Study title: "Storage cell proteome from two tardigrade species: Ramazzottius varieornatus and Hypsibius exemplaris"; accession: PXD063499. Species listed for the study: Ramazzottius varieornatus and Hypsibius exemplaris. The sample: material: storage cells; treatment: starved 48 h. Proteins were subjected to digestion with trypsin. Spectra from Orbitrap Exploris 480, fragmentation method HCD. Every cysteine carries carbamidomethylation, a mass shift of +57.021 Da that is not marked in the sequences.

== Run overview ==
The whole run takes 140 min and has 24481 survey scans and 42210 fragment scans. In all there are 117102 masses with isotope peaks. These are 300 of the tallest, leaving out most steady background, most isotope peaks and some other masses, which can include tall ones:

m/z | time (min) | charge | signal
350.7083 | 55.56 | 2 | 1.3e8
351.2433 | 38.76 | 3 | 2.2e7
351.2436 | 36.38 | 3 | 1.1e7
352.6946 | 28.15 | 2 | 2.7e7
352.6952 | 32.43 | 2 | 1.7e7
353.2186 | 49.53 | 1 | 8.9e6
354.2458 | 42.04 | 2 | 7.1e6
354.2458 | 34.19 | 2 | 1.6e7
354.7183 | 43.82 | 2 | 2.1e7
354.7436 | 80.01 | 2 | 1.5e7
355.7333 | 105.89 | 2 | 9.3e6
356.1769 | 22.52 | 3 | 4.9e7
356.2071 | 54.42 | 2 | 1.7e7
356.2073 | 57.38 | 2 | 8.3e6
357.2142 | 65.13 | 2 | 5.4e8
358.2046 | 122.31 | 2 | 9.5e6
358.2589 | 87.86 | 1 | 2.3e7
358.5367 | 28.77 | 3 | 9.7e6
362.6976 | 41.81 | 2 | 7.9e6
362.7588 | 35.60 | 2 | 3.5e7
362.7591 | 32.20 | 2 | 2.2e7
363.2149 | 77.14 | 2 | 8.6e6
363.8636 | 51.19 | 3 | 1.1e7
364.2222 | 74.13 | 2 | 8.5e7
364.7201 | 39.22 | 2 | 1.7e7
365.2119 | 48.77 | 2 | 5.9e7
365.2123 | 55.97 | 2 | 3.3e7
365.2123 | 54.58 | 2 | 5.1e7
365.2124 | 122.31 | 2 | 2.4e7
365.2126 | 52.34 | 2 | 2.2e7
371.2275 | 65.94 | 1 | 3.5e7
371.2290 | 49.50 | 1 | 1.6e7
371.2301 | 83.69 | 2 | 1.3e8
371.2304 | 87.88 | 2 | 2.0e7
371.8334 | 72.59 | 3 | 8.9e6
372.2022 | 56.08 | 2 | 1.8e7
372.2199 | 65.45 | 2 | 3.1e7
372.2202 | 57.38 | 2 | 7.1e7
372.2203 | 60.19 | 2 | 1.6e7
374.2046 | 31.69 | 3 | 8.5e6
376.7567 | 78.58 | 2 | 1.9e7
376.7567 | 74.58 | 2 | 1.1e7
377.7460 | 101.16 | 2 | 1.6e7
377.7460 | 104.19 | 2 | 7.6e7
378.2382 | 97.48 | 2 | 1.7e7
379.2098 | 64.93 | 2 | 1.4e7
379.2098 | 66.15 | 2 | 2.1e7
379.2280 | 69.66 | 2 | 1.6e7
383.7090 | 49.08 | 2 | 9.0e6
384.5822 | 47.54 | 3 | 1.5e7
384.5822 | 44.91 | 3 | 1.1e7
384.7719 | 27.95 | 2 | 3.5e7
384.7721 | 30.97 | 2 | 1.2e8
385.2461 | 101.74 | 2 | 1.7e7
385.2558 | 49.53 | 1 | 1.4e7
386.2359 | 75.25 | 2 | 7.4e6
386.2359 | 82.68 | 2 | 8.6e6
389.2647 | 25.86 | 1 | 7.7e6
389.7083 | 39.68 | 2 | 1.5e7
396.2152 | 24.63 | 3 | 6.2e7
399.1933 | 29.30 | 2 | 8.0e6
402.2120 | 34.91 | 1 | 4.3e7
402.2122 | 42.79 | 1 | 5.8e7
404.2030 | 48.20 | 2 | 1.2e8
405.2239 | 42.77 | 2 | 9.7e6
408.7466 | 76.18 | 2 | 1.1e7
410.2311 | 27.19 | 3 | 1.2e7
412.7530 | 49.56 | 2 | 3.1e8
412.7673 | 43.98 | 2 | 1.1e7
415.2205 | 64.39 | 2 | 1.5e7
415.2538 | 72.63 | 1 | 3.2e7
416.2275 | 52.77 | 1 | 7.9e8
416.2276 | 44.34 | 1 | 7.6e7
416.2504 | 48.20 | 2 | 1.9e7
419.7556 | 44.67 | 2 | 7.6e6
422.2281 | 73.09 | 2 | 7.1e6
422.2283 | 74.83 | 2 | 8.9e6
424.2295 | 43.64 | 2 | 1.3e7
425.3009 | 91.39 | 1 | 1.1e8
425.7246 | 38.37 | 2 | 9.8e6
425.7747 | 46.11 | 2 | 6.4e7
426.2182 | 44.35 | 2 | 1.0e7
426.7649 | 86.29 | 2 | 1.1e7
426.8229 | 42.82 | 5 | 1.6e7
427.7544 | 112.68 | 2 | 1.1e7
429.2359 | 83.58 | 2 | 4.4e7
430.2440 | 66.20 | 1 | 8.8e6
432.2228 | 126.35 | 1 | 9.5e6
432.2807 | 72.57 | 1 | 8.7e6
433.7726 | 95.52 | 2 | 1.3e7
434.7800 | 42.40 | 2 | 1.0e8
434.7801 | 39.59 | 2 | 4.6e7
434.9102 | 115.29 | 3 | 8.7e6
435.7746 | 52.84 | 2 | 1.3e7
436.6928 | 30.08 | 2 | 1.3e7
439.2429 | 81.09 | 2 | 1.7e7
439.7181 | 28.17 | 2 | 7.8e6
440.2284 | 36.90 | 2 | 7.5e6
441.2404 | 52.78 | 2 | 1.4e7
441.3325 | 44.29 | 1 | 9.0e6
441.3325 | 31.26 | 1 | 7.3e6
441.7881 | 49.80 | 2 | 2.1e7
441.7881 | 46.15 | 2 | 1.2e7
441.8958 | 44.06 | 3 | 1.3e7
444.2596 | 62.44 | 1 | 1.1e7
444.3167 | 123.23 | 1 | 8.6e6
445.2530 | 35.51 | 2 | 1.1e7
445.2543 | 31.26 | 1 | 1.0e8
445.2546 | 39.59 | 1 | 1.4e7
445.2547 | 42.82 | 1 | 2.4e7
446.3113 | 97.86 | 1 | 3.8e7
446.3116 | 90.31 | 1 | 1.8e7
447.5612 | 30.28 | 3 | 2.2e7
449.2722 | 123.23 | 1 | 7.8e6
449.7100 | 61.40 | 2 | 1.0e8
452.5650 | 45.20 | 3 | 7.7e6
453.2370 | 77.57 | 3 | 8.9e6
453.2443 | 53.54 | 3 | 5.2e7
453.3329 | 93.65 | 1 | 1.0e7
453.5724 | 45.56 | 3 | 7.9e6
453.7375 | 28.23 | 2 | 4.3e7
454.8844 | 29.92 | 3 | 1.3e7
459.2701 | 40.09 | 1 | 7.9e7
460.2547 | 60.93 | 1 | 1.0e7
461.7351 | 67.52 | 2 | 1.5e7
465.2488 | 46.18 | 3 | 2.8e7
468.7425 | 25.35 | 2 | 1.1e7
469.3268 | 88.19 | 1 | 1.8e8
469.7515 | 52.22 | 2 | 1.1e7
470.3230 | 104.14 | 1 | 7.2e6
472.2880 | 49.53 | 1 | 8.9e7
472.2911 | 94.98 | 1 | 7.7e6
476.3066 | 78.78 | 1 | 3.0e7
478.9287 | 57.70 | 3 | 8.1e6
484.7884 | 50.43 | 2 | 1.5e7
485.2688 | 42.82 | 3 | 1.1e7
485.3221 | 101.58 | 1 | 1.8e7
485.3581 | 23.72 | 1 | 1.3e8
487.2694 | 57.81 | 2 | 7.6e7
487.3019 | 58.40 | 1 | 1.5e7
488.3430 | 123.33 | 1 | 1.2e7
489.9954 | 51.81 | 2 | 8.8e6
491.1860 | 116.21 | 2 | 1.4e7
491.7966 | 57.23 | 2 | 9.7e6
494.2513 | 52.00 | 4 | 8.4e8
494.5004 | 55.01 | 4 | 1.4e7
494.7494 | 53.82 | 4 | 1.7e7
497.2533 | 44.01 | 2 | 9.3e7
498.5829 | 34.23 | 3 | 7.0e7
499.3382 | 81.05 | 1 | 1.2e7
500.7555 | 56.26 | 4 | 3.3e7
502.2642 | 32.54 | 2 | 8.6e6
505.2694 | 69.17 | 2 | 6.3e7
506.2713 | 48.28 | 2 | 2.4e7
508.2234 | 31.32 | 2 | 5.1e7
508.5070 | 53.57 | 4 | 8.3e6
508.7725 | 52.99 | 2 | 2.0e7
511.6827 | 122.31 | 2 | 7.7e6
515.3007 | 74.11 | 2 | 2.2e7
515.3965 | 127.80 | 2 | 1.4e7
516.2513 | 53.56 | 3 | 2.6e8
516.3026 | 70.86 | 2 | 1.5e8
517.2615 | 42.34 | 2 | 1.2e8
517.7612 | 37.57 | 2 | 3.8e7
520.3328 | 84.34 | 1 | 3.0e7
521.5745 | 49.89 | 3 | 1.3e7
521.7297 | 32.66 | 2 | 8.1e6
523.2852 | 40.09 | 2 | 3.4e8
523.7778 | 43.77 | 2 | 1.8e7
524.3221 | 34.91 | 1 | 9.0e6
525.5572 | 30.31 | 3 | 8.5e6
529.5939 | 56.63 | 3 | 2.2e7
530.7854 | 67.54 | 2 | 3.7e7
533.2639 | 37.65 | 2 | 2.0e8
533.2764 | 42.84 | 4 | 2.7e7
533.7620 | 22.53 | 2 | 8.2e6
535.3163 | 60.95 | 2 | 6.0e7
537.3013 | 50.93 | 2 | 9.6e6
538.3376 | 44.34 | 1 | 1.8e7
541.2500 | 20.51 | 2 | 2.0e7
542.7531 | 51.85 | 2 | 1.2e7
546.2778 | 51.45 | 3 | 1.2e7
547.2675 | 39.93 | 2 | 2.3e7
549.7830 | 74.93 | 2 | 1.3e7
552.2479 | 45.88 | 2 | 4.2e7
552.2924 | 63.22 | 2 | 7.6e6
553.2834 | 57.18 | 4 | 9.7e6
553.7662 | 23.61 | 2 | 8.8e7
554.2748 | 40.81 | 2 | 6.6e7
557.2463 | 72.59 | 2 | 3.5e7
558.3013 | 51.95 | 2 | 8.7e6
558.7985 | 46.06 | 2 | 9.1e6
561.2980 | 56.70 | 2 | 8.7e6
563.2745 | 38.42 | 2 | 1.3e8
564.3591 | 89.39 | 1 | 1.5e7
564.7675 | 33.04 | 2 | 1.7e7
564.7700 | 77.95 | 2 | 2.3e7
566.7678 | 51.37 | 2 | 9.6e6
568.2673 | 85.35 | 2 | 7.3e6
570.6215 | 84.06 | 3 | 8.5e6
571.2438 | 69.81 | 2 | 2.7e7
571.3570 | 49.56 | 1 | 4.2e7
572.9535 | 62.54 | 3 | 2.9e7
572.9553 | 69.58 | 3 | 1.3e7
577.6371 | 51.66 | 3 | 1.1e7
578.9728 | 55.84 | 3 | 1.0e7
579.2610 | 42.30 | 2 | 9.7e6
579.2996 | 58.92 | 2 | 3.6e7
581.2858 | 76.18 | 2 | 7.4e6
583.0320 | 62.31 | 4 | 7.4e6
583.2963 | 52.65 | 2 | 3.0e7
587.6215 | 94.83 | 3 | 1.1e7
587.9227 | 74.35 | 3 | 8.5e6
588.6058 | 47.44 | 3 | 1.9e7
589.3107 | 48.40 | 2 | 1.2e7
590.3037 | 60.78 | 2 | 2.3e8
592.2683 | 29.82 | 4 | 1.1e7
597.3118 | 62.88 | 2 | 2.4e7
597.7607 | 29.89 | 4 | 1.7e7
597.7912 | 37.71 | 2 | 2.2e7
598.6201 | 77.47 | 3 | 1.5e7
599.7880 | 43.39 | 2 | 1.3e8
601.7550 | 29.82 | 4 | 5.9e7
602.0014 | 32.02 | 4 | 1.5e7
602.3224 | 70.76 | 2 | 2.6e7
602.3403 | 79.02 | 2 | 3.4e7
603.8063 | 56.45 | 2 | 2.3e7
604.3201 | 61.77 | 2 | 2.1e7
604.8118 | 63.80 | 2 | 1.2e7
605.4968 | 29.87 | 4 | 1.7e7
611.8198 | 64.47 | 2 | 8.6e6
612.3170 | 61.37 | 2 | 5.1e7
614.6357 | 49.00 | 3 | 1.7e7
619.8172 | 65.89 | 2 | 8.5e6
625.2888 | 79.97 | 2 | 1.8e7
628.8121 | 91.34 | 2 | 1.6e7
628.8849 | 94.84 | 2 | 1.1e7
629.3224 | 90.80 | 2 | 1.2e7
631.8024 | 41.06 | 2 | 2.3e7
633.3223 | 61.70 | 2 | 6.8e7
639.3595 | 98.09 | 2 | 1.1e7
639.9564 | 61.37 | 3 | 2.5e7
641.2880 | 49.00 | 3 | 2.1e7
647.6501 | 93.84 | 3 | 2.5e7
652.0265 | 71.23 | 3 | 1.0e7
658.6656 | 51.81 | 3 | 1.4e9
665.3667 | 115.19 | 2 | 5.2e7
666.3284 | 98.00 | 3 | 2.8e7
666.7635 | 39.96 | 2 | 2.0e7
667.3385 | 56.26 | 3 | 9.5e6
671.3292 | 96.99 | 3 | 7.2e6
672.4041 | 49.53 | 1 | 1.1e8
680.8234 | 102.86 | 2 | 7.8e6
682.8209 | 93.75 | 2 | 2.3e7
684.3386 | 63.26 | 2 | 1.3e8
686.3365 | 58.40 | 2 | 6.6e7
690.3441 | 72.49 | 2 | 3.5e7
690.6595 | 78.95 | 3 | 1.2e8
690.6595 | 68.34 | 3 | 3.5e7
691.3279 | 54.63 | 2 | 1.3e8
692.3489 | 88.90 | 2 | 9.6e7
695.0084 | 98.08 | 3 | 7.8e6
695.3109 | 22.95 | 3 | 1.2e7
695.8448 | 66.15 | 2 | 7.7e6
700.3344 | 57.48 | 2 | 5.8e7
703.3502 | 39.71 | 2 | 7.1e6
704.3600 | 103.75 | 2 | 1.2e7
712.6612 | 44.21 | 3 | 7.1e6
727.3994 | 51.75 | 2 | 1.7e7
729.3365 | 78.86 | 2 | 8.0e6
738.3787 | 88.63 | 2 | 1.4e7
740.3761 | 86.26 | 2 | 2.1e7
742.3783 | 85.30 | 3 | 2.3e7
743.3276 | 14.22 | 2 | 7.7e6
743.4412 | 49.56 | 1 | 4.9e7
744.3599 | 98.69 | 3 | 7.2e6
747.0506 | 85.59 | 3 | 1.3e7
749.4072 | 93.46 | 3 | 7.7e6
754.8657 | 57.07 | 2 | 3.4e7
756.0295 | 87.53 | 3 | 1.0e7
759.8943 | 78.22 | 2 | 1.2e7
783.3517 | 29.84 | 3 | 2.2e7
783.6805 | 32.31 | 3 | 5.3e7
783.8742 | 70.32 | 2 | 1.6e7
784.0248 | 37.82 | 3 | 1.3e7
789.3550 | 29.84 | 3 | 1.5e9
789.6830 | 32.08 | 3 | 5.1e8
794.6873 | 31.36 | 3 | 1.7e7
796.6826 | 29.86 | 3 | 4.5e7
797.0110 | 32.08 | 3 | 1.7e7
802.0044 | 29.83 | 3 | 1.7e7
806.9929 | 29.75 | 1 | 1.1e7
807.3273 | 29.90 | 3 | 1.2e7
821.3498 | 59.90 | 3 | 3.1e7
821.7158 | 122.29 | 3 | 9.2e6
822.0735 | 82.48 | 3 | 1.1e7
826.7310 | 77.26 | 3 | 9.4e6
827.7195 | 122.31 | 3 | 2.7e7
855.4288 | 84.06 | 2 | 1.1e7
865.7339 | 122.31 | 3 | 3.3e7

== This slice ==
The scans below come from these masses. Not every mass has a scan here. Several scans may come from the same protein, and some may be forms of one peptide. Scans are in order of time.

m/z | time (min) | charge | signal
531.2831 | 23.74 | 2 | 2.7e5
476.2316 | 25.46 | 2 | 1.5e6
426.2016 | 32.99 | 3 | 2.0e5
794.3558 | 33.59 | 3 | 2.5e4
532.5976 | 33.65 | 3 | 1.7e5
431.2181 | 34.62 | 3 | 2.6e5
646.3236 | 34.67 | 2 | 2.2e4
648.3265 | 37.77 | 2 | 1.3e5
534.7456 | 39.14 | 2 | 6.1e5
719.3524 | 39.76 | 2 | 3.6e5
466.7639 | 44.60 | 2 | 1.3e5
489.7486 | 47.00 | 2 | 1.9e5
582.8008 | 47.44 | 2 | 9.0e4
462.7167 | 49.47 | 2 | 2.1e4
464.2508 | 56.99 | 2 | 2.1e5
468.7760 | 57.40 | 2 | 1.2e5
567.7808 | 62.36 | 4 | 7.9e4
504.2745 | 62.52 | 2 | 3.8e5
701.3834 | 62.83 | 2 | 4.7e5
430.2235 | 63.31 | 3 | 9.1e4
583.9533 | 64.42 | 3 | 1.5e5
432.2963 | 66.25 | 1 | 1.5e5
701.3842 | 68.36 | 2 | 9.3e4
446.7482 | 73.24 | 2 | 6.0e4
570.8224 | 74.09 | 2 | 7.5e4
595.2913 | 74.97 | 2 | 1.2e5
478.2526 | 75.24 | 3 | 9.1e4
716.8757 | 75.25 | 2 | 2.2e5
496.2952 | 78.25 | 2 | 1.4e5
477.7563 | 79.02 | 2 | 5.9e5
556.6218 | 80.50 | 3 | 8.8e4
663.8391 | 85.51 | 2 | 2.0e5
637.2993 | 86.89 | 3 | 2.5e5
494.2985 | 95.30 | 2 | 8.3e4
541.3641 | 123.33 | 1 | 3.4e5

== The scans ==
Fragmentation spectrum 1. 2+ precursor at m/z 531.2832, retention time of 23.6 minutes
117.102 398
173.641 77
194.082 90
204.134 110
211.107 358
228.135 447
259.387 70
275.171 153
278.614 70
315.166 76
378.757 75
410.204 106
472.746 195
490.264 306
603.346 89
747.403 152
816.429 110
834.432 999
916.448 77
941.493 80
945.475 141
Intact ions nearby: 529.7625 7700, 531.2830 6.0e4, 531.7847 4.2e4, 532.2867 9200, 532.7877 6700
Ion assignments:
| m/z | ion |
|---|---|
| 204.13 | y2 |
| 275.17 | y3 |
| 490.26 | y6 |
| 603.35 | y7 |
| 747.40 | y9 |
| 834.43 | y10 |
| 228.14 | b2 |
| 315.17 | b3 |
| 816.43 | y10-H2O |
| 472.75 | y11-H2O²⁺ |
| 211.11 | b2-NH3 |
Assignment: VQSGSIGSAAGK (confident, 99%)
From: Uncharacterized protein (BV898_04251, A0A1W0X2G6)

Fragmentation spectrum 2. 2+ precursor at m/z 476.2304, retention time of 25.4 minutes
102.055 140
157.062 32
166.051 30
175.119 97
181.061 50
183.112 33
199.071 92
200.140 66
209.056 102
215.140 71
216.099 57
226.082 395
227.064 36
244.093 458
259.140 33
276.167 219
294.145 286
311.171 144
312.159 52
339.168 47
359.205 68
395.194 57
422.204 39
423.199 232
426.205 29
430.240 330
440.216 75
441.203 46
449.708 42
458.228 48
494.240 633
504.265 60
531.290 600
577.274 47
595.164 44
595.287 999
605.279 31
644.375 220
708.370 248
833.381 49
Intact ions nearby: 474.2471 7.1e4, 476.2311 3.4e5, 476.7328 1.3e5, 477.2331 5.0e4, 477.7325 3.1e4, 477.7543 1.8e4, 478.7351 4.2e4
Ion assignments:
| m/z | ion |
|---|---|
| 175.12 | y1 |
| 276.17 | y2 |
| 423.20 | y3 |
| 494.24 | y4 |
| 595.29 | y5 |
| 708.37 | y6 |
| 244.09 | b2 |
| 458.23 | b4 |
| 259.14 | y2-NH3 |
| 359.21 | y3-CH4SO |
| 430.24 | y4-CH4SO |
| 531.29 | y5-CH4SO |
| 577.27 | y5-H2O |
| 644.38 | y6-CH4SO |
| 226.08 | b2-H2O |
| 227.06 | b2-NH3 |
| 339.17 | b3-H2O |
| 440.22 | b4-H2O |
| 102.06 | a1 |
| 216.10 | a2 |
| 215.14 | int IT |
Assignment: ENITAM[+15.9949]TR (confident, 99%)
From: Malate dehydrogenase (RvY_00691, A0A1D1UDN2, Ramazzottius varieornatus)

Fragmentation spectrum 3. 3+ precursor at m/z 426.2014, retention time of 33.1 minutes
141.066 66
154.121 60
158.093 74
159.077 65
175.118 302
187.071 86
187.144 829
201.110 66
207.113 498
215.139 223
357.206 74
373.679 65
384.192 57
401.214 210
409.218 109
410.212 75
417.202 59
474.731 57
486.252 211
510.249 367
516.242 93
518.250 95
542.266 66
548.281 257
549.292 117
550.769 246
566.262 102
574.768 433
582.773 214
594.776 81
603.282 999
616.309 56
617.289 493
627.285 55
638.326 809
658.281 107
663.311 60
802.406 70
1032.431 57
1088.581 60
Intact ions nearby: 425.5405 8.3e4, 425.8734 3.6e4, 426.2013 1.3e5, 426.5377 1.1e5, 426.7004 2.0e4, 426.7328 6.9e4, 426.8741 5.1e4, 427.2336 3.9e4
Ion assignments:
| m/z | ion |
|---|---|
| 175.12 | y1 |
| 401.21 | y3 |
| 201.11 | y3²⁺ |
| 548.28 | y4 |
| 663.31 | y5 |
| 410.21 | y6²⁺ |
| 474.73 | y7²⁺ |
| 510.25 | y8²⁺ |
| 574.77 | y9²⁺ |
| 603.28 | y10²⁺ |
| 158.09 | y1-NH3 |
| 384.19 | y3-NH3 |
| 566.26 | y9-NH3²⁺ |
| 594.78 | y10-NH3²⁺ |
Assignment: AGEAERDFPER (confident, 99%)
From: Staphylococcal nuclease domain-containing protein 1 (BV898_06645, A0A1W0WW52)

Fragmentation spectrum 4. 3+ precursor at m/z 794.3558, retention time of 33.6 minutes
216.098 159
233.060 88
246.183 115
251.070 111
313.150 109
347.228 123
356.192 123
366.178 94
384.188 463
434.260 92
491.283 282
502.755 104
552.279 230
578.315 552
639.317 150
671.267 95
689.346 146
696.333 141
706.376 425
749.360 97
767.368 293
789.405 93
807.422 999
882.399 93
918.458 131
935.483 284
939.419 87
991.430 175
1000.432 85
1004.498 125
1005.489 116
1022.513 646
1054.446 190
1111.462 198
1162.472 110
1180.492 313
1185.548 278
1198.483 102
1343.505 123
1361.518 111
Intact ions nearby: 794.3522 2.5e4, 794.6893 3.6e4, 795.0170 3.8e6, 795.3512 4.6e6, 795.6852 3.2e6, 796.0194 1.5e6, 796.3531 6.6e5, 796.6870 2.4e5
Ion assignments: none made
Assignment: no peptide assigned

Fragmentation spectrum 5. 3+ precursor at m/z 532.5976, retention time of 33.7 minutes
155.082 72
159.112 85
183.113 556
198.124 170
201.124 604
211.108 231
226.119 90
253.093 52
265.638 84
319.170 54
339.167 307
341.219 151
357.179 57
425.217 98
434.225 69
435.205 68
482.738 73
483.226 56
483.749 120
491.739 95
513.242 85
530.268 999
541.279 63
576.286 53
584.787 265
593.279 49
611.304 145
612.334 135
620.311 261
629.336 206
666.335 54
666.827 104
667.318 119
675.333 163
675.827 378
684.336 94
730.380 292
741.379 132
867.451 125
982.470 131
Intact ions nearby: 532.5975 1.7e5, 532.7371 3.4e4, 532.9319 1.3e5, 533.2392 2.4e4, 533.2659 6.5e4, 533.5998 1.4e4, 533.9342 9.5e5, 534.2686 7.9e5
Ion assignments:
| m/z | ion |
|---|---|
| 319.17 | y3 |
| 530.27 | y5 |
| 265.64 | y5²⁺ |
| 629.34 | y6 |
| 730.38 | y7 |
| 867.45 | y8 |
| 434.23 | y8²⁺ |
| 982.47 | y9 |
| 491.74 | y9²⁺ |
| 541.28 | y10²⁺ |
| 584.79 | y11²⁺ |
| 620.31 | y12²⁺ |
| 684.34 | y13²⁺ |
| 357.18 | b3 |
| 513.24 | y5-NH3 |
| 425.22 | y8-H2O²⁺ |
| 482.74 | y9-H2O²⁺ |
| 483.23 | y9-NH3²⁺ |
| 611.30 | y12-H2O²⁺ |
| 675.33 | y13-H2O²⁺ |
| 675.83 | y13-NH3²⁺ |
| 211.11 | b2-H2O |
| 339.17 | b3-H2O |
| 201.12 | a2 |
| 253.09 | int DH |
Assignment: EVQASVDHTVPNSGR (confident, 99%)
From: Staphylococcal nuclease domain-containing protein 1 (BV898_06645, A0A1W0WW52)

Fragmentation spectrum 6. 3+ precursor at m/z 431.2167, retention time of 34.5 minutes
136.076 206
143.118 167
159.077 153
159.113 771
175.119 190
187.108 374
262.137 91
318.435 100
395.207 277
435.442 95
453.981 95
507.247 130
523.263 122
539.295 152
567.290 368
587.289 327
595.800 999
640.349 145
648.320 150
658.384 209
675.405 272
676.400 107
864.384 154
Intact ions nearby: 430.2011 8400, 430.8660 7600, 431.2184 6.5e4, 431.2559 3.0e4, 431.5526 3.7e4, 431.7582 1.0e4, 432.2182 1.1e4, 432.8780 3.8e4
Ion assignments:
| m/z | ion |
|---|---|
| 175.12 | y1 |
| 395.21 | y3 |
| 523.26 | y4 |
| 262.14 | y4²⁺ |
| 864.38 | y7 |
| 567.29 | y9²⁺ |
| 595.80 | y10²⁺ |
| 159.08 | b2 |
| 640.35 | b6 |
| 587.29 | y10-NH3²⁺ |
| 136.08 | imm(Y) |
Assignment: TGIRPDEQYGR (confident, 99%)
From: Staphylococcal nuclease domain-containing protein 1 (BV898_06645, A0A1W0WW52)

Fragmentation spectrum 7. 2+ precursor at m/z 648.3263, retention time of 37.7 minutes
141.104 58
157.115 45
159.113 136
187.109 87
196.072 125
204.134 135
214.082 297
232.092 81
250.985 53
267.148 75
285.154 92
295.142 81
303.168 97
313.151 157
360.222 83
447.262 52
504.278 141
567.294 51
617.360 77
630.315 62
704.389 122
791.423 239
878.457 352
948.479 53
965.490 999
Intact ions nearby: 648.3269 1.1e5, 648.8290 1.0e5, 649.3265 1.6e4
Ion assignments:
| m/z | ion |
|---|---|
| 204.13 | y2 |
| 360.22 | y4 |
| 504.28 | y6 |
| 617.36 | y7 |
| 704.39 | y8 |
| 791.42 | y9 |
| 878.46 | y10 |
| 965.49 | y11 |
| 232.09 | b3 |
| 187.11 | y2-NH3 |
| 567.29 | y13-H2O²⁺ |
| 214.08 | b3-H2O |
| 313.15 | b4-H2O |
Assignment: GSSVSSSSLGSGVGK (confident, 99%)
From: Uncharacterized protein (BV898_04251, A0A1W0X2G6)

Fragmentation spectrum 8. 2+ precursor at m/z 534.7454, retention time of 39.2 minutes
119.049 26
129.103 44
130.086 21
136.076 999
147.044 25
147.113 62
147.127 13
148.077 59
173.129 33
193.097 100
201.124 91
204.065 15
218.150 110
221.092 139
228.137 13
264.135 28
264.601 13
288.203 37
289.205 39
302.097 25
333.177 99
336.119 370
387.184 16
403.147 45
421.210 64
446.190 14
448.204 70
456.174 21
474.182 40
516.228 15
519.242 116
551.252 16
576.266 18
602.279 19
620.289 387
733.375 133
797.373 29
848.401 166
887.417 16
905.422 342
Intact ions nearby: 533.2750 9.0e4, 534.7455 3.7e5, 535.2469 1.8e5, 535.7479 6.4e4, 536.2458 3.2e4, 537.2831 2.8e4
Ion assignments:
| m/z | ion |
|---|---|
| 147.11 | y1 |
| 218.15 | y2 |
| 333.18 | y3 |
| 448.20 | y4 |
| 519.24 | y5 |
| 620.29 | y6 |
| 733.38 | y7 |
| 848.40 | y8 |
| 905.42 | y9 |
| 221.09 | b2 |
| 336.12 | b3 |
| 129.10 | y1-H2O |
| 130.09 | y1-NH3 |
| 201.12 | y2-NH3 |
| 602.28 | y6-H2O |
| 887.42 | y9-H2O |
| 193.10 | a2 |
| 302.10 | int ADD |
| 403.15 | int TADD |
| 136.08 | imm(Y) |
Assignment: YGDITADDAK (confident, 99%)
From: Staphylococcal nuclease domain-containing protein 1 (BV898_06645, A0A1W0WW52)

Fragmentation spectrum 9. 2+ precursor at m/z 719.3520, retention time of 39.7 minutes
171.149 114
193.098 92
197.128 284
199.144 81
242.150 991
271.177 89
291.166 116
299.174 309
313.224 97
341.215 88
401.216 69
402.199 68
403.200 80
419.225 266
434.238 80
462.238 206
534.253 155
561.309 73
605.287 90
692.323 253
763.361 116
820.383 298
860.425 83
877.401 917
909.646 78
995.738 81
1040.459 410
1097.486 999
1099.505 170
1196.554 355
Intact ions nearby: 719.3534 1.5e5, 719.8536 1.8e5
Ion assignments:
| m/z | ion |
|---|---|
| 291.17 | y3 |
| 419.23 | y4 |
| 534.25 | y5 |
| 605.29 | y6 |
| 692.32 | y7 |
| 763.36 | y8 |
| 820.38 | y9 |
| 877.40 | y10 |
| 1040.46 | y11 |
| 1097.49 | y12 |
| 1196.55 | y13 |
| 242.15 | b3 |
| 341.22 | b4 |
| 561.31 | b6 |
| 401.22 | y4-H2O |
| 402.20 | y4-NH3 |
| 313.22 | a4 |
| 171.15 | int VV-CO |
| 199.14 | int VV |
Assignment: AAVVGYGGASADQGSK (confident, 99%)
From: Uncharacterized protein (BV898_04251, A0A1W0X2G6)

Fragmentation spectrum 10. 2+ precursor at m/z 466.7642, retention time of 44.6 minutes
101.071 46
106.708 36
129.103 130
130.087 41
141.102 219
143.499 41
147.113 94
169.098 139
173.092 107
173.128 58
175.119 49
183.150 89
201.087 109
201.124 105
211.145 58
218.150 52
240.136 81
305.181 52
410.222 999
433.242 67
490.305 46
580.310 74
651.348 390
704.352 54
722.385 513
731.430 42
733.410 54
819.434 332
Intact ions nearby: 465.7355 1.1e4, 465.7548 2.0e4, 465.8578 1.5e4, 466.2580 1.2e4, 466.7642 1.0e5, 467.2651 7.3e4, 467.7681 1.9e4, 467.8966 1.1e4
Ion assignments:
| m/z | ion |
|---|---|
| 147.11 | y1 |
| 218.15 | y2 |
| 305.18 | y3 |
| 433.24 | y4 |
| 580.31 | y5 |
| 651.35 | y6 |
| 722.39 | y7 |
| 819.43 | y8 |
| 410.22 | y8²⁺ |
| 211.15 | b2 |
| 129.10 | y1-H2O |
| 130.09 | y1-NH3 |
| 201.12 | y2-NH3 |
| 183.15 | a2 |
| 141.10 | int PA-CO |
| 169.10 | int PA |
| 240.14 | int PAA |
| 101.07 | imm(Q) |
Assignment: IPAAFQSAK (confident, 99%)
From: ATP synthase subunit g, mitochondrial (BV898_09962, A0A1W0WKZ0)

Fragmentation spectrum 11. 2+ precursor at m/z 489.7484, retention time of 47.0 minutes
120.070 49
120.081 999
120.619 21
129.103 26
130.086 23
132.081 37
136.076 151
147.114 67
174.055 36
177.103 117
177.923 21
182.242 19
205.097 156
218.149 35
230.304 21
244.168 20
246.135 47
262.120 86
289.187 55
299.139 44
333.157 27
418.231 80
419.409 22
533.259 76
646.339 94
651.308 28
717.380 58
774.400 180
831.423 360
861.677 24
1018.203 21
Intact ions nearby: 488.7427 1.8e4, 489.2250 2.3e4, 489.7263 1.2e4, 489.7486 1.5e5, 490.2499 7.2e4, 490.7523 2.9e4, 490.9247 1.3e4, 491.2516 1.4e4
Ion assignments:
| m/z | ion |
|---|---|
| 147.11 | y1 |
| 218.15 | y2 |
| 289.19 | y3 |
| 418.23 | y4 |
| 533.26 | y5 |
| 646.34 | y6 |
| 717.38 | y7 |
| 774.40 | y8 |
| 831.42 | y9 |
| 205.10 | b2 |
| 262.12 | b3 |
| 333.16 | b4 |
| 129.10 | y1-H2O |
| 130.09 | y1-NH3 |
| 177.10 | a2 |
| 120.08 | imm(F) |
Assignment: FGGALDEAAK (confident, 99%)
From: ATP-citrate synthase (BV898_15436, A0A9X6NBJ2)

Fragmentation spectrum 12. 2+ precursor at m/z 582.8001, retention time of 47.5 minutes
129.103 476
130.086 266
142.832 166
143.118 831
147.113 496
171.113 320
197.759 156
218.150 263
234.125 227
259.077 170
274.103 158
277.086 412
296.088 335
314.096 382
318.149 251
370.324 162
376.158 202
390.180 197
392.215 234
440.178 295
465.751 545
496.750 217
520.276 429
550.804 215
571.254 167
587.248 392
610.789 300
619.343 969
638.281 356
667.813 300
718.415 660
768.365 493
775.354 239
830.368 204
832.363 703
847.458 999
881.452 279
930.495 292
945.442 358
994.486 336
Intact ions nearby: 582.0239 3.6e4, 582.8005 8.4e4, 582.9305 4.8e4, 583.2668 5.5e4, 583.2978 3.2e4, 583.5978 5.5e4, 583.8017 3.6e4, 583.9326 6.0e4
Ion assignments:
| m/z | ion |
|---|---|
| 147.11 | y1 |
| 218.15 | y2 |
| 392.22 | y4 |
| 520.28 | y5 |
| 619.34 | y6 |
| 718.42 | y7 |
| 847.46 | y8 |
| 994.49 | y9 |
| 171.11 | b2 |
| 318.15 | b3 |
| 129.10 | y1-H2O |
| 130.09 | y1-NH3 |
| 930.50 | y9-CH4SO |
| 143.12 | a2 |
| 550.80 | parent-CH4SO²⁺ |
| 259.08 | int M[+15.9949]E-H2O |
| 277.09 | int M[+15.9949]E |
| 376.16 | int M[+15.9949]EV |
Assignment: GLM[+15.9949]EVVQSSAK (confident, 99%)
From: Proteasome subunit alpha type (RvY_06844-1, A0A1D1V9I6, Ramazzottius varieornatus)

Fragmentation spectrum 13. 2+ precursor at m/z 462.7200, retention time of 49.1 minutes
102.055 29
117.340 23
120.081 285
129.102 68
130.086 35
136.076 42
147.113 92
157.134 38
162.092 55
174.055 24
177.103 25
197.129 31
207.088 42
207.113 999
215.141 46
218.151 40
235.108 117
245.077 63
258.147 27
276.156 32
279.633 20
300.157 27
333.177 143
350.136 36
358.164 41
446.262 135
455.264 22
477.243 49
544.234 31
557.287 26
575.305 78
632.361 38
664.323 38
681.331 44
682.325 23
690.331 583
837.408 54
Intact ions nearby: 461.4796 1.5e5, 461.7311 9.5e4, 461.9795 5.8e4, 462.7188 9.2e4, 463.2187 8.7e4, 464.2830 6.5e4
Ion assignments:
| m/z | ion |
|---|---|
| 147.11 | y1 |
| 276.16 | y2 |
| 333.18 | y3 |
| 446.26 | y4 |
| 575.31 | y5 |
| 690.33 | y6 |
| 235.11 | b2 |
| 350.14 | b3 |
| 129.10 | y1-H2O |
| 130.09 | y1-NH3 |
| 258.15 | y2-H2O |
| 207.11 | a2 |
| 245.08 | int DE |
| 300.16 | int ELG |
| 358.16 | int DEL |
| 102.06 | imm(E) |
| 120.08 | imm(F) |
Assignment: SFDELGEK (confident, 99%)
From: ATP-citrate synthase (BV898_15436, A0A9X6NBJ2)

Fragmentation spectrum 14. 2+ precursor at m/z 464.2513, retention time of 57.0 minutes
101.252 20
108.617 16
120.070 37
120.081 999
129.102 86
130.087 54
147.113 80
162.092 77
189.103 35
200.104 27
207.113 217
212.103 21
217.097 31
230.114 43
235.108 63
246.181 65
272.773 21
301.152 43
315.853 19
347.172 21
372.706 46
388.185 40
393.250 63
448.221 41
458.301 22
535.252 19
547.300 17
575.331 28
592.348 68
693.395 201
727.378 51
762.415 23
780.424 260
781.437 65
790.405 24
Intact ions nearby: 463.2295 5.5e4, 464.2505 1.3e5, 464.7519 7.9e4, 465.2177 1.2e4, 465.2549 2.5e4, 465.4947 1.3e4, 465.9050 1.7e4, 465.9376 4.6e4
Ion assignments:
| m/z | ion |
|---|---|
| 147.11 | y1 |
| 246.18 | y2 |
| 393.25 | y3 |
| 592.35 | y5 |
| 693.40 | y6 |
| 780.42 | y7 |
| 235.11 | b2 |
| 535.25 | b5 |
| 129.10 | y1-H2O |
| 130.09 | y1-NH3 |
| 762.42 | y7-H2O |
| 217.10 | b2-H2O |
| 207.11 | a2 |
| 200.10 | int QA |
| 212.10 | int TQ-H2O |
| 230.11 | int TQ |
| 301.15 | int TQA |
| 347.17 | int QAF |
| 388.19 | int STQA |
| 448.22 | int TQAF |
| 120.08 | imm(F) |
Assignment: FSTQAFVK (confident, 99%)
From: Putative alpha-L-fucosidase (BV898_18464, A0A9X6NH89)

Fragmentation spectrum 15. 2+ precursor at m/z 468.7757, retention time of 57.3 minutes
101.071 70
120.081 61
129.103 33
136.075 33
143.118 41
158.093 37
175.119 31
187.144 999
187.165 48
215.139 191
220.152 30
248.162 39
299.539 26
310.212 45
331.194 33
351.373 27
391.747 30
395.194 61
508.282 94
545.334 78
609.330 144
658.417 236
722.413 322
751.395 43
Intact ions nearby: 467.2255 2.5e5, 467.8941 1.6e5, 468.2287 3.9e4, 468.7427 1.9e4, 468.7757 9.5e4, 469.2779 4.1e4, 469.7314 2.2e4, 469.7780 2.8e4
Ion assignments:
| m/z | ion |
|---|---|
| 248.16 | y2 |
| 395.19 | y3 |
| 508.28 | y4 |
| 609.33 | y5 |
| 722.41 | y6 |
| 215.14 | b2 |
| 129.10 | y1-H2O |
| 545.33 | y5-CH4SO |
| 658.42 | y6-CH4SO |
| 310.21 | b3-H2O |
| 187.14 | a2 |
Assignment: TILTLM[+15.9949]TK (fairly confident, 95%)
From: ATP-citrate synthase (BV898_15436, A0A9X6NBJ2)

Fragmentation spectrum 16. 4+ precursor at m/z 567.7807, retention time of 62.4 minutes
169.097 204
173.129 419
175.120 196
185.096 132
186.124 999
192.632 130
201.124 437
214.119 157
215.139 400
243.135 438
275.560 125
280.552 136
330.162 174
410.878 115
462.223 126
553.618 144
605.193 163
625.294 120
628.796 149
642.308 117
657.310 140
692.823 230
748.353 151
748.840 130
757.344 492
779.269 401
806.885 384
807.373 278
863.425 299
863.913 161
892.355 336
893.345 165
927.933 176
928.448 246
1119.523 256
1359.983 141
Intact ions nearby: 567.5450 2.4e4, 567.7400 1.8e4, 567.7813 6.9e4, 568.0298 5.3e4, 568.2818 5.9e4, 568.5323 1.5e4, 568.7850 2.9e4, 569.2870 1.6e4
Ion assignments:
| m/z | ion |
|---|---|
| 175.12 | y1 |
| 462.22 | y4 |
| 625.29 | y5 |
| 1119.52 | y10 |
| 628.80 | y11²⁺ |
| 657.31 | y12²⁺ |
| 692.82 | y13²⁺ |
| 757.34 | y14²⁺ |
| 806.89 | y15²⁺ |
| 863.43 | y16²⁺ |
| 927.93 | y17²⁺ |
| 214.12 | b2 |
| 748.84 | y14-NH3²⁺ |
| 186.12 | a2 |
| 173.13 | int SL-CO |
| 201.12 | int SL |
| 215.14 | int LE-CO |
| 243.14 | int LE |
Assignment: NVSLELVEAGHGSVNHYSAER (confident, 99%)
From: Staphylococcal nuclease domain-containing protein 1 (BV898_06645, A0A1W0WW52)

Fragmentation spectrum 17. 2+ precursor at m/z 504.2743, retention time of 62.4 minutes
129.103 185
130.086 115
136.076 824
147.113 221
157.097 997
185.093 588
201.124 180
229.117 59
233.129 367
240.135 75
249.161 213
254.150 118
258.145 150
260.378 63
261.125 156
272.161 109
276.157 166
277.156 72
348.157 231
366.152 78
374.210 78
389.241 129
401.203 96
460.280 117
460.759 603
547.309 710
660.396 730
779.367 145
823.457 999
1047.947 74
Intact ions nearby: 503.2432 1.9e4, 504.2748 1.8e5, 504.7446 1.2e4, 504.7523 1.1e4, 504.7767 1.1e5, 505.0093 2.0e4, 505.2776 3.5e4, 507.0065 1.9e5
Ion assignments:
| m/z | ion |
|---|---|
| 147.11 | y1 |
| 276.16 | y2 |
| 389.24 | y3 |
| 460.28 | y4 |
| 547.31 | y5 |
| 660.40 | y6 |
| 823.46 | y7 |
| 460.76 | y8²⁺ |
| 185.09 | b2 |
| 348.16 | b3 |
| 129.10 | y1-H2O |
| 130.09 | y1-NH3 |
| 258.15 | y2-H2O |
| 157.10 | a2 |
| 201.12 | int LS |
| 233.13 | int PY-CO |
| 249.16 | int YL-CO |
| 254.15 | int LSA-H2O |
| 261.13 | int PY |
| 272.16 | int LSA |
| 277.16 | int YL |
| 374.21 | int PYL |
| 401.20 | int SALE |
| 136.08 | imm(Y) |
Assignment: SPYLSALEK (confident, 99%)
From: Staphylococcal nuclease domain-containing protein 1 (BV898_06645, A0A1W0WW52)

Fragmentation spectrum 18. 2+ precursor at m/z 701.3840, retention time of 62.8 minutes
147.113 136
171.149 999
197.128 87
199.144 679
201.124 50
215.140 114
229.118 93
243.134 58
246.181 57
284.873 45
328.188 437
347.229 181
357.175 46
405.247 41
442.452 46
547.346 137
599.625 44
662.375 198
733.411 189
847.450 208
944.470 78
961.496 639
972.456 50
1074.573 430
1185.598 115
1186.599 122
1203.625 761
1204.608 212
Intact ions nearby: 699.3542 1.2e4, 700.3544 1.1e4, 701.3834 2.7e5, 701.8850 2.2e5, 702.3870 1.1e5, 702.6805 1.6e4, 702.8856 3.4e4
Ion assignments:
| m/z | ion |
|---|---|
| 147.11 | y1 |
| 246.18 | y2 |
| 347.23 | y3 |
| 547.35 | y5 |
| 662.38 | y6 |
| 733.41 | y7 |
| 847.45 | y8 |
| 961.50 | y9 |
| 1074.57 | y10 |
| 1203.63 | y11 |
| 199.14 | b2 |
| 328.19 | b3 |
| 944.47 | y9-NH3 |
| 1186.60 | y11-NH3 |
| 171.15 | a2 |
| 197.13 | int IT-H2O |
| 201.12 | int SI |
| 215.14 | int IT |
| 229.12 | int VE |
| 243.13 | int EI |
| 357.18 | int EIN |
Assignment: VVEINNADSITVK (confident, 99%)
From: Staphylococcal nuclease domain-containing protein 1 (BV898_06645, A0A1W0WW52)

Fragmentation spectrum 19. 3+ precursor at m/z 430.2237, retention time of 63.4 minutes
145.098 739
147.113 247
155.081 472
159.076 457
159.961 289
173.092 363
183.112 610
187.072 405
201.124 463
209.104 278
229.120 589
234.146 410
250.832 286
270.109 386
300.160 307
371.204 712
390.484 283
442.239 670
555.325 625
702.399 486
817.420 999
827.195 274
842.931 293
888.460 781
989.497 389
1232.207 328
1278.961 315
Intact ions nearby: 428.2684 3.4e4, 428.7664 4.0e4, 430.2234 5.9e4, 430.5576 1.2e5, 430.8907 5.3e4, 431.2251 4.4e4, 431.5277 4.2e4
Ion assignments:
| m/z | ion |
|---|---|
| 147.11 | y1 |
| 234.15 | y2 |
| 371.20 | y3 |
| 442.24 | y4 |
| 555.33 | y5 |
| 702.40 | y6 |
| 817.42 | y7 |
| 888.46 | y8 |
| 989.50 | y9 |
| 229.12 | b2 |
| 300.16 | b3 |
| 201.12 | a2 |
| 145.10 | int AT-CO |
| 155.08 | int AT-H2O |
| 159.08 | int DA-CO |
| 173.09 | int AT |
| 187.07 | int DA |
| 209.10 | int AH |
Assignment: LDATADFLAHSK (confident, 99%)
From: ATP-citrate synthase (BV898_15436, A0A9X6NBJ2)

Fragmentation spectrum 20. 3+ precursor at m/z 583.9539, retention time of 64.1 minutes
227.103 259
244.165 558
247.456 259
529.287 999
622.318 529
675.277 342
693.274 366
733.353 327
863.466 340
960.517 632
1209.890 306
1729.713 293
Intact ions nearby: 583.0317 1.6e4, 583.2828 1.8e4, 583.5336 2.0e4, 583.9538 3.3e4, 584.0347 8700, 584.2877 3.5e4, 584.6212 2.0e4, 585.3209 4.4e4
Ion assignments:
| m/z | ion |
|---|---|
| 244.17 | y2 |
| 622.32 | y6 |
| 863.47 | y8 |
| 960.52 | y9 |
| 529.29 | y10²⁺ |
| 693.27 | b6 |
| 733.35 | y7-NH3 |
| 675.28 | b6-H2O |
Assignment: QEFSSNPPLQGSYAPK (fairly confident, 90%)
From: Staphylococcal nuclease domain-containing protein 1 (BV898_06645, A0A1W0WW52)

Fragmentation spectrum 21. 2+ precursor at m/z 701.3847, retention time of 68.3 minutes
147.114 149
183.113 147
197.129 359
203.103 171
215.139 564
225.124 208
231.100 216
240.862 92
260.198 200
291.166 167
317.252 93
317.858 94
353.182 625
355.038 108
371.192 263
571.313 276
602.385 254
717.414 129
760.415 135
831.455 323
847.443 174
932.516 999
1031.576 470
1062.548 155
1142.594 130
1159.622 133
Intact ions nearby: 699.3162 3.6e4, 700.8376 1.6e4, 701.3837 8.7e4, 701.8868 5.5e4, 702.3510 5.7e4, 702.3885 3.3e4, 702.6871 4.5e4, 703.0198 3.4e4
Ion assignments:
| m/z | ion |
|---|---|
| 147.11 | y1 |
| 260.20 | y2 |
| 602.39 | y6 |
| 717.41 | y7 |
| 831.46 | y8 |
| 932.52 | y9 |
| 1031.58 | y10 |
| 1159.62 | y11 |
| 371.19 | b3 |
| 571.31 | b5 |
| 1142.59 | y11-NH3 |
| 225.12 | b2-H2O |
| 353.18 | b3-H2O |
| 215.14 | a2 |
Assignment: EIQVTNDGATILK (confident, 99%)
From: T-complex protein 1 subunit beta (RvY_17376-1, A0A1D1W451, Ramazzottius varieornatus)

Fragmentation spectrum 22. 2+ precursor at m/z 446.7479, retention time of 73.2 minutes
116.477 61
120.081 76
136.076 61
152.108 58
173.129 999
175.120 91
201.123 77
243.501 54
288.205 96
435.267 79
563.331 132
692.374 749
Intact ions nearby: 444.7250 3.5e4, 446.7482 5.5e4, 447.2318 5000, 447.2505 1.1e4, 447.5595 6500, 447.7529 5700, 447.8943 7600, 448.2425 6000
Ion assignments:
| m/z | ion |
|---|---|
| 175.12 | y1 |
| 288.21 | y2 |
| 435.27 | y3 |
| 563.33 | y4 |
| 692.37 | y5 |
| 201.12 | b2 |
| 173.13 | a2 |
| 120.08 | imm(F) |
Assignment: SIEQFLR (confident, 98%)
From: Translocation protein SEC63-like protein (BV898_08637, A0A1W0WPU9)

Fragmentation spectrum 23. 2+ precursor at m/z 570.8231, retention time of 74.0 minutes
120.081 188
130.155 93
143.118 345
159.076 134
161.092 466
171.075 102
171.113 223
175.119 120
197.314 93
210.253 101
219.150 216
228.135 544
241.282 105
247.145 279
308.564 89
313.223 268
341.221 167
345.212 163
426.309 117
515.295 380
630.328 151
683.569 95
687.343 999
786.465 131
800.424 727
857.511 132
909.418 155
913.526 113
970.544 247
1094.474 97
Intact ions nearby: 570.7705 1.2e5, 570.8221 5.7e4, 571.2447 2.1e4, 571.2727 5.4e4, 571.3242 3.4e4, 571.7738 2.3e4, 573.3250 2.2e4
Ion assignments:
| m/z | ion |
|---|---|
| 175.12 | y1 |
| 515.30 | y5 |
| 630.33 | y6 |
| 687.34 | y7 |
| 800.42 | y8 |
| 913.53 | y9 |
| 970.54 | y10 |
| 171.11 | b2 |
| 228.14 | b3 |
| 341.22 | b4 |
| 143.12 | a2 |
| 313.22 | a4 |
Assignment: GLGLIGDGVSPR (confident, 99%)
From: ATP-citrate synthase (BV898_15436, A0A9X6NBJ2)

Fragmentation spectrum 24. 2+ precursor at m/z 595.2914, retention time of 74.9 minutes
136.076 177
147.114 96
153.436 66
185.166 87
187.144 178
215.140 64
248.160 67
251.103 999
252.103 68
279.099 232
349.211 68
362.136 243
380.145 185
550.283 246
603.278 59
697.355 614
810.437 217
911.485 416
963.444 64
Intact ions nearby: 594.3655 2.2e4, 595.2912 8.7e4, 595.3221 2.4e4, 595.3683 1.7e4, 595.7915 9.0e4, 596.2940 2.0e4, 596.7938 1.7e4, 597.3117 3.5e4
Ion assignments:
| m/z | ion |
|---|---|
| 147.11 | y1 |
| 248.16 | y2 |
| 349.21 | y3 |
| 550.28 | y5 |
| 697.36 | y6 |
| 810.44 | y7 |
| 911.49 | y8 |
| 279.10 | b2 |
| 380.15 | b3 |
| 362.14 | b3-H2O |
| 251.10 | a2 |
| 187.14 | int TL-CO |
| 215.14 | int TL |
| 136.08 | imm(Y) |
Assignment: DYTLFSNTTK (confident, 99%)
From: ATP-citrate synthase (BV898_15436, A0A9X6NBJ2)

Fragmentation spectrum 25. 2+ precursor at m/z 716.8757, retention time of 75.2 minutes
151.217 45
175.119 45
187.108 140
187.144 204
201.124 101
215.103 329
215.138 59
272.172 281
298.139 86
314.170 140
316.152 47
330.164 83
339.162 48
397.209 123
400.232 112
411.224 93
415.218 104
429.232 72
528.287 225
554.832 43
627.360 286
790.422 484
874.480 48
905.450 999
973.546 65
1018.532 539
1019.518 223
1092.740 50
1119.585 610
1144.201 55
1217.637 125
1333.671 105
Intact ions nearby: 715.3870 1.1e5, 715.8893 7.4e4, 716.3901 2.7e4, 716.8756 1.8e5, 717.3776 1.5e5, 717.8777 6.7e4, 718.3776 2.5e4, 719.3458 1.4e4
Ion assignments:
| m/z | ion |
|---|---|
| 175.12 | y1 |
| 272.17 | y2 |
| 400.23 | y3 |
| 528.29 | y4 |
| 627.36 | y5 |
| 790.42 | y6 |
| 1018.53 | y8 |
| 1119.59 | y9 |
| 1333.67 | y11 |
| 215.10 | b2 |
| 314.17 | b3 |
| 415.22 | b4 |
| 905.45 | b8 |
| 397.21 | b4-H2O |
| 187.11 | a2 |
| 187.14 | int TL-CO |
| 201.12 | int VT |
| 215.14 | int TL |
| 298.14 | int DVT-H2O |
| 316.15 | int DVT |
| 330.16 | int TLD |
| 429.23 | int DVTL |
Assignment: VDVTLDYVQQPR (confident, 99%)
From: Staphylococcal nuclease domain-containing protein 1 (BV898_06645, A0A1W0WW52)

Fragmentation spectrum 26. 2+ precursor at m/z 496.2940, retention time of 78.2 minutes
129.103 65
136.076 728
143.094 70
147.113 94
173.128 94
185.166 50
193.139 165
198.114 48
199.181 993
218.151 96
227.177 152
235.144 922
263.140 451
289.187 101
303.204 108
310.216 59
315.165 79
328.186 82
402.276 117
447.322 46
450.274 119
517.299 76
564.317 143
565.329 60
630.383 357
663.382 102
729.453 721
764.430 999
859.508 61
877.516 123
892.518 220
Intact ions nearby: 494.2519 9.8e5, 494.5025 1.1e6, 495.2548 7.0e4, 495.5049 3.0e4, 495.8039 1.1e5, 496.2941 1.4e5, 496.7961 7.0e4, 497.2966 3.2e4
Ion assignments:
| m/z | ion |
|---|---|
| 147.11 | y1 |
| 218.15 | y2 |
| 289.19 | y3 |
| 402.28 | y4 |
| 517.30 | y5 |
| 630.38 | y6 |
| 729.45 | y7 |
| 892.52 | y8 |
| 263.14 | b2 |
| 129.10 | y1-H2O |
| 235.14 | a2 |
| 328.19 | int VLD |
| 136.08 | imm(Y) |
Assignment: VYVLDLAAK (confident, 99%)
From: ATP-citrate synthase (BV898_15436, A0A9X6NBJ2)

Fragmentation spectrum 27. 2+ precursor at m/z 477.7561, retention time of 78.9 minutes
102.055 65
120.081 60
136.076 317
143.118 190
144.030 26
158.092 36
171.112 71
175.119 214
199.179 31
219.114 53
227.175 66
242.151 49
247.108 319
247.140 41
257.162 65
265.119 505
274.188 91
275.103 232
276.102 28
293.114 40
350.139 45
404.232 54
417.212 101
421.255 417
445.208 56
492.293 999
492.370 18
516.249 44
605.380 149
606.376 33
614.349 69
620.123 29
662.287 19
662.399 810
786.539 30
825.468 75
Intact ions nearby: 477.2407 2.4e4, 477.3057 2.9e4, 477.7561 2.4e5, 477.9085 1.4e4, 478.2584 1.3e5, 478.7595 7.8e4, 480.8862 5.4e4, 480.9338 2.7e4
Ion assignments:
| m/z | ion |
|---|---|
| 175.12 | y1 |
| 274.19 | y2 |
| 421.26 | y3 |
| 492.29 | y4 |
| 605.38 | y5 |
| 662.40 | y6 |
| 825.47 | y7 |
| 293.11 | b2 |
| 350.14 | b3 |
| 158.09 | y1-NH3 |
| 257.16 | y2-NH3 |
| 404.23 | y3-NH3 |
| 275.10 | b2-H2O |
| 445.21 | b4-H2O |
| 516.25 | b5-H2O |
| 102.06 | a1 |
| 265.12 | a2 |
| 143.12 | int GL-CO |
| 171.11 | int GL |
| 219.11 | int AF |
| 242.15 | int GLA |
| 120.08 | imm(F) |
| 136.08 | imm(Y) |
Assignment: EYGLAFVR (confident, 99%)
From: Staphylococcal nuclease domain-containing protein 1 (BV898_06645, A0A1W0WW52)

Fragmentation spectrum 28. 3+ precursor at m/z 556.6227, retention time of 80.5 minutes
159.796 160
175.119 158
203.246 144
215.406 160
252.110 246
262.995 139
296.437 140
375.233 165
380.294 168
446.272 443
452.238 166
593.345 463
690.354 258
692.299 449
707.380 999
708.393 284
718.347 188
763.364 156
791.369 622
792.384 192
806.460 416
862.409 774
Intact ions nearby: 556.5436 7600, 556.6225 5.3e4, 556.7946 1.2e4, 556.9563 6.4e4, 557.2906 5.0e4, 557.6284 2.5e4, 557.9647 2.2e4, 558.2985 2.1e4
Ion assignments:
| m/z | ion |
|---|---|
| 175.12 | y1 |
| 375.23 | y3 |
| 446.27 | y4 |
| 593.35 | y5 |
| 707.38 | y6 |
| 806.46 | y7 |
| 252.11 | b2 |
| 692.30 | b6 |
| 791.37 | b7 |
| 862.41 | b8 |
| 690.35 | y6-NH3 |
Assignment: NHPEVDVAVNFASLR (confident, 99%)
From: ATP-citrate synthase (BV898_15436, A0A9X6NBJ2)

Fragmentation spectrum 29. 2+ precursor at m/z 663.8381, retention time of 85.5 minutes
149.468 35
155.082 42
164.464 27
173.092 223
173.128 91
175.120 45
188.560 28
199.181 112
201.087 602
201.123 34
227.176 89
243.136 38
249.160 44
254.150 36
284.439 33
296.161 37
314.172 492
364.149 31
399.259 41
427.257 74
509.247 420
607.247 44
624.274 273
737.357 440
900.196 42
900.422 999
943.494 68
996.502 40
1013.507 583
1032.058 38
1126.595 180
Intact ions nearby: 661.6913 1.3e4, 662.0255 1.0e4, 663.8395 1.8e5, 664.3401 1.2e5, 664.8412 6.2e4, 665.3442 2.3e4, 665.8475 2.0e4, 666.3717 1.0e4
Ion assignments:
| m/z | ion |
|---|---|
| 175.12 | y1 |
| 509.25 | y4 |
| 624.27 | y5 |
| 737.36 | y6 |
| 900.42 | y7 |
| 1013.51 | y8 |
| 1126.60 | y9 |
| 201.09 | b2 |
| 314.17 | b3 |
| 427.26 | b4 |
| 607.25 | y5-NH3 |
| 296.16 | b3-H2O |
| 173.09 | a2 |
| 399.26 | a4 |
| 199.18 | int IL-CO |
| 227.18 | int IL |
| 243.14 | int EI |
Assignment: AEILYLDYGNR (confident, 99%)
From: Staphylococcal nuclease domain-containing protein 1 (BV898_06645, A0A1W0WW52)

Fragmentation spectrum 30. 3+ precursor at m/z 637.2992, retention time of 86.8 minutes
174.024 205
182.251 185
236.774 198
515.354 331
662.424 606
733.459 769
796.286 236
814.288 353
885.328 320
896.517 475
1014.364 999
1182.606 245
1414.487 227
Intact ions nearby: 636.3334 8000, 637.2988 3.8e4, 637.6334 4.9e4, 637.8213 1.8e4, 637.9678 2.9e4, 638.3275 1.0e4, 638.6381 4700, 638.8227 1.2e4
Ion assignments:
| m/z | ion |
|---|---|
| 515.35 | y5 |
| 662.42 | y6 |
| 733.46 | y7 |
| 896.52 | y8 |
| 814.29 | b7 |
| 885.33 | b8 |
| 1014.36 | b9 |
Assignment: EHTEDSDAEYAFGVLVK (fairly confident, 90%)
From: Staphylococcal nuclease domain-containing protein 1 (BV898_06645, A0A1W0WW52)

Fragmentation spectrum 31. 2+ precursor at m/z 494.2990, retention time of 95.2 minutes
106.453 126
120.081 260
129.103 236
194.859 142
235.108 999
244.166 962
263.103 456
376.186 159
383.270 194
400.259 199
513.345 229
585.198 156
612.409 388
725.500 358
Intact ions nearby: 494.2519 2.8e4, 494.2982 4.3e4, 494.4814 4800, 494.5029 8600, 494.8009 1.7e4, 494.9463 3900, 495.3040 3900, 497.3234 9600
Ion assignments:
| m/z | ion |
|---|---|
| 244.17 | y2 |
| 400.26 | y4 |
| 513.35 | y5 |
| 612.41 | y6 |
| 725.50 | y7 |
| 263.10 | b2 |
| 376.19 | b3 |
| 129.10 | y1-H2O |
| 235.11 | a2 |
| 120.08 | imm(F) |
Assignment: DFIVLGVPK (confident, 99%)
From: Putative alpha-L-fucosidase (BV898_18464, A0A9X6NH89)

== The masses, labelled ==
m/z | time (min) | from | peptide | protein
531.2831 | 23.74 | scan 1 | VQSGSIGSAAGK | Uncharacterized protein (A0A1W0X2G6)
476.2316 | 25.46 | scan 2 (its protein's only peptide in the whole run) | ENITAM[+15.9949]TR | Malate dehydrogenase (A0A1D1UDN2) (rests on one peptide)
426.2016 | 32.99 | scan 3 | AGEAERDFPER | Staphylococcal nuclease domain-containing protein 1 (A0A1W0WW52)
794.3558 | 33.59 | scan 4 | not assigned | -
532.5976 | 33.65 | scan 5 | EVQASVDHTVPNSGR | Staphylococcal nuclease domain-containing protein 1 (A0A1W0WW52)
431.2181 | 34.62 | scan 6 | TGIRPDEQYGR | Staphylococcal nuclease domain-containing protein 1 (A0A1W0WW52)
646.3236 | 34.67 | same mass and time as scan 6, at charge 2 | TGIRPDEQYGR | Staphylococcal nuclease domain-containing protein 1 (A0A1W0WW52)
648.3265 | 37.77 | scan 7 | GSSVSSSSLGSGVGK | Uncharacterized protein (A0A1W0X2G6)
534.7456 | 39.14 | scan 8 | YGDITADDAK | Staphylococcal nuclease domain-containing protein 1 (A0A1W0WW52)
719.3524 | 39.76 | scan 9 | AAVVGYGGASADQGSK | Uncharacterized protein (A0A1W0X2G6)
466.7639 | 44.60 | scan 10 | IPAAFQSAK | ATP synthase subunit g, mitochondrial (A0A1W0WKZ0)
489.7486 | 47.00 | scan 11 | FGGALDEAAK | ATP-citrate synthase (A0A9X6NBJ2)
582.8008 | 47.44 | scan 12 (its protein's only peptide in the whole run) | GLM[+15.9949]EVVQSSAK | Proteasome subunit alpha type (A0A1D1V9I6) (rests on one peptide)
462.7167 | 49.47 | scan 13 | SFDELGEK | ATP-citrate synthase (A0A9X6NBJ2)
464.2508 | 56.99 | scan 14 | FSTQAFVK | Putative alpha-L-fucosidase (A0A9X6NH89)
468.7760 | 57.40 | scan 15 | TILTLM[+15.9949]TK | ATP-citrate synthase (A0A9X6NBJ2)
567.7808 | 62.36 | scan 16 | NVSLELVEAGHGSVNHYSAER | Staphylococcal nuclease domain-containing protein 1 (A0A1W0WW52)
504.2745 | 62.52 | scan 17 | SPYLSALEK | Staphylococcal nuclease domain-containing protein 1 (A0A1W0WW52)
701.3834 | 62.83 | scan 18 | VVEINNADSITVK | Staphylococcal nuclease domain-containing protein 1 (A0A1W0WW52)
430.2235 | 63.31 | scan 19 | LDATADFLAHSK | ATP-citrate synthase (A0A9X6NBJ2)
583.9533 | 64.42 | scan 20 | QEFSSNPPLQGSYAPK | Staphylococcal nuclease domain-containing protein 1 (A0A1W0WW52)
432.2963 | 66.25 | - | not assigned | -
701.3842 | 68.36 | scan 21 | EIQVTNDGATILK | T-complex protein 1 subunit beta (A0A1D1W451)
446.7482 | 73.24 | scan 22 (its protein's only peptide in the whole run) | SIEQFLR | Translocation protein SEC63-like protein (A0A1W0WPU9) (rests on one peptide)
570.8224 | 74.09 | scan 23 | GLGLIGDGVSPR | ATP-citrate synthase (A0A9X6NBJ2)
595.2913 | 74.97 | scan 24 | DYTLFSNTTK | ATP-citrate synthase (A0A9X6NBJ2)
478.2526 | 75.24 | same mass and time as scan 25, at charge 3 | VDVTLDYVQQPR | Staphylococcal nuclease domain-containing protein 1 (A0A1W0WW52)
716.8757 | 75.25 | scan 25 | VDVTLDYVQQPR | Staphylococcal nuclease domain-containing protein 1 (A0A1W0WW52)
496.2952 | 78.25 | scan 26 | VYVLDLAAK | ATP-citrate synthase (A0A9X6NBJ2)
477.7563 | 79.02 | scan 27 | EYGLAFVR | Staphylococcal nuclease domain-containing protein 1 (A0A1W0WW52)
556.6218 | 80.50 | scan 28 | NHPEVDVAVNFASLR | ATP-citrate synthase (A0A9X6NBJ2)
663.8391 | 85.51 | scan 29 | AEILYLDYGNR | Staphylococcal nuclease domain-containing protein 1 (A0A1W0WW52)
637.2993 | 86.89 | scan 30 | EHTEDSDAEYAFGVLVK | Staphylococcal nuclease domain-containing protein 1 (A0A1W0WW52)
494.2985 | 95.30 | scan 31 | DFIVLGVPK | Putative alpha-L-fucosidase (A0A9X6NH89)
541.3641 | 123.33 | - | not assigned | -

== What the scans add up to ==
- Scans 1, 7 and 9: 3 peptides of Uncharacterized protein (BV898_04251, A0A1W0X2G6). These scans cover residues 591-606, 734-748 and 843-854 of its 890 residues.
- Scans 3, 5, 6, 8, 16, 17, 18, 20, 25, 27, 29 and 30: 12 peptides of Staphylococcal nuclease domain-containing protein 1 (BV898_06645, A0A1W0WW52). These scans cover residues 89-103, 135-145, 341-353, 414-436, 619-648, 718-733, 760-770, 794-818 and 888-897 of its 1013 residues.
- Scans 11, 13, 15, 19, 23, 24, 26 and 28: 8 peptides of ATP-citrate synthase (BV898_15436, A0A9X6NBJ2). These scans cover residues 213-233, 323-330, 480-501, 565-579, 792-799 and 938-947 of its 1108 residues.
- Scans 14 and 31: 2 peptides of Putative alpha-L-fucosidase (BV898_18464, A0A9X6NH89). These scans cover residues 174-181 and 382-390 of its 489 residues.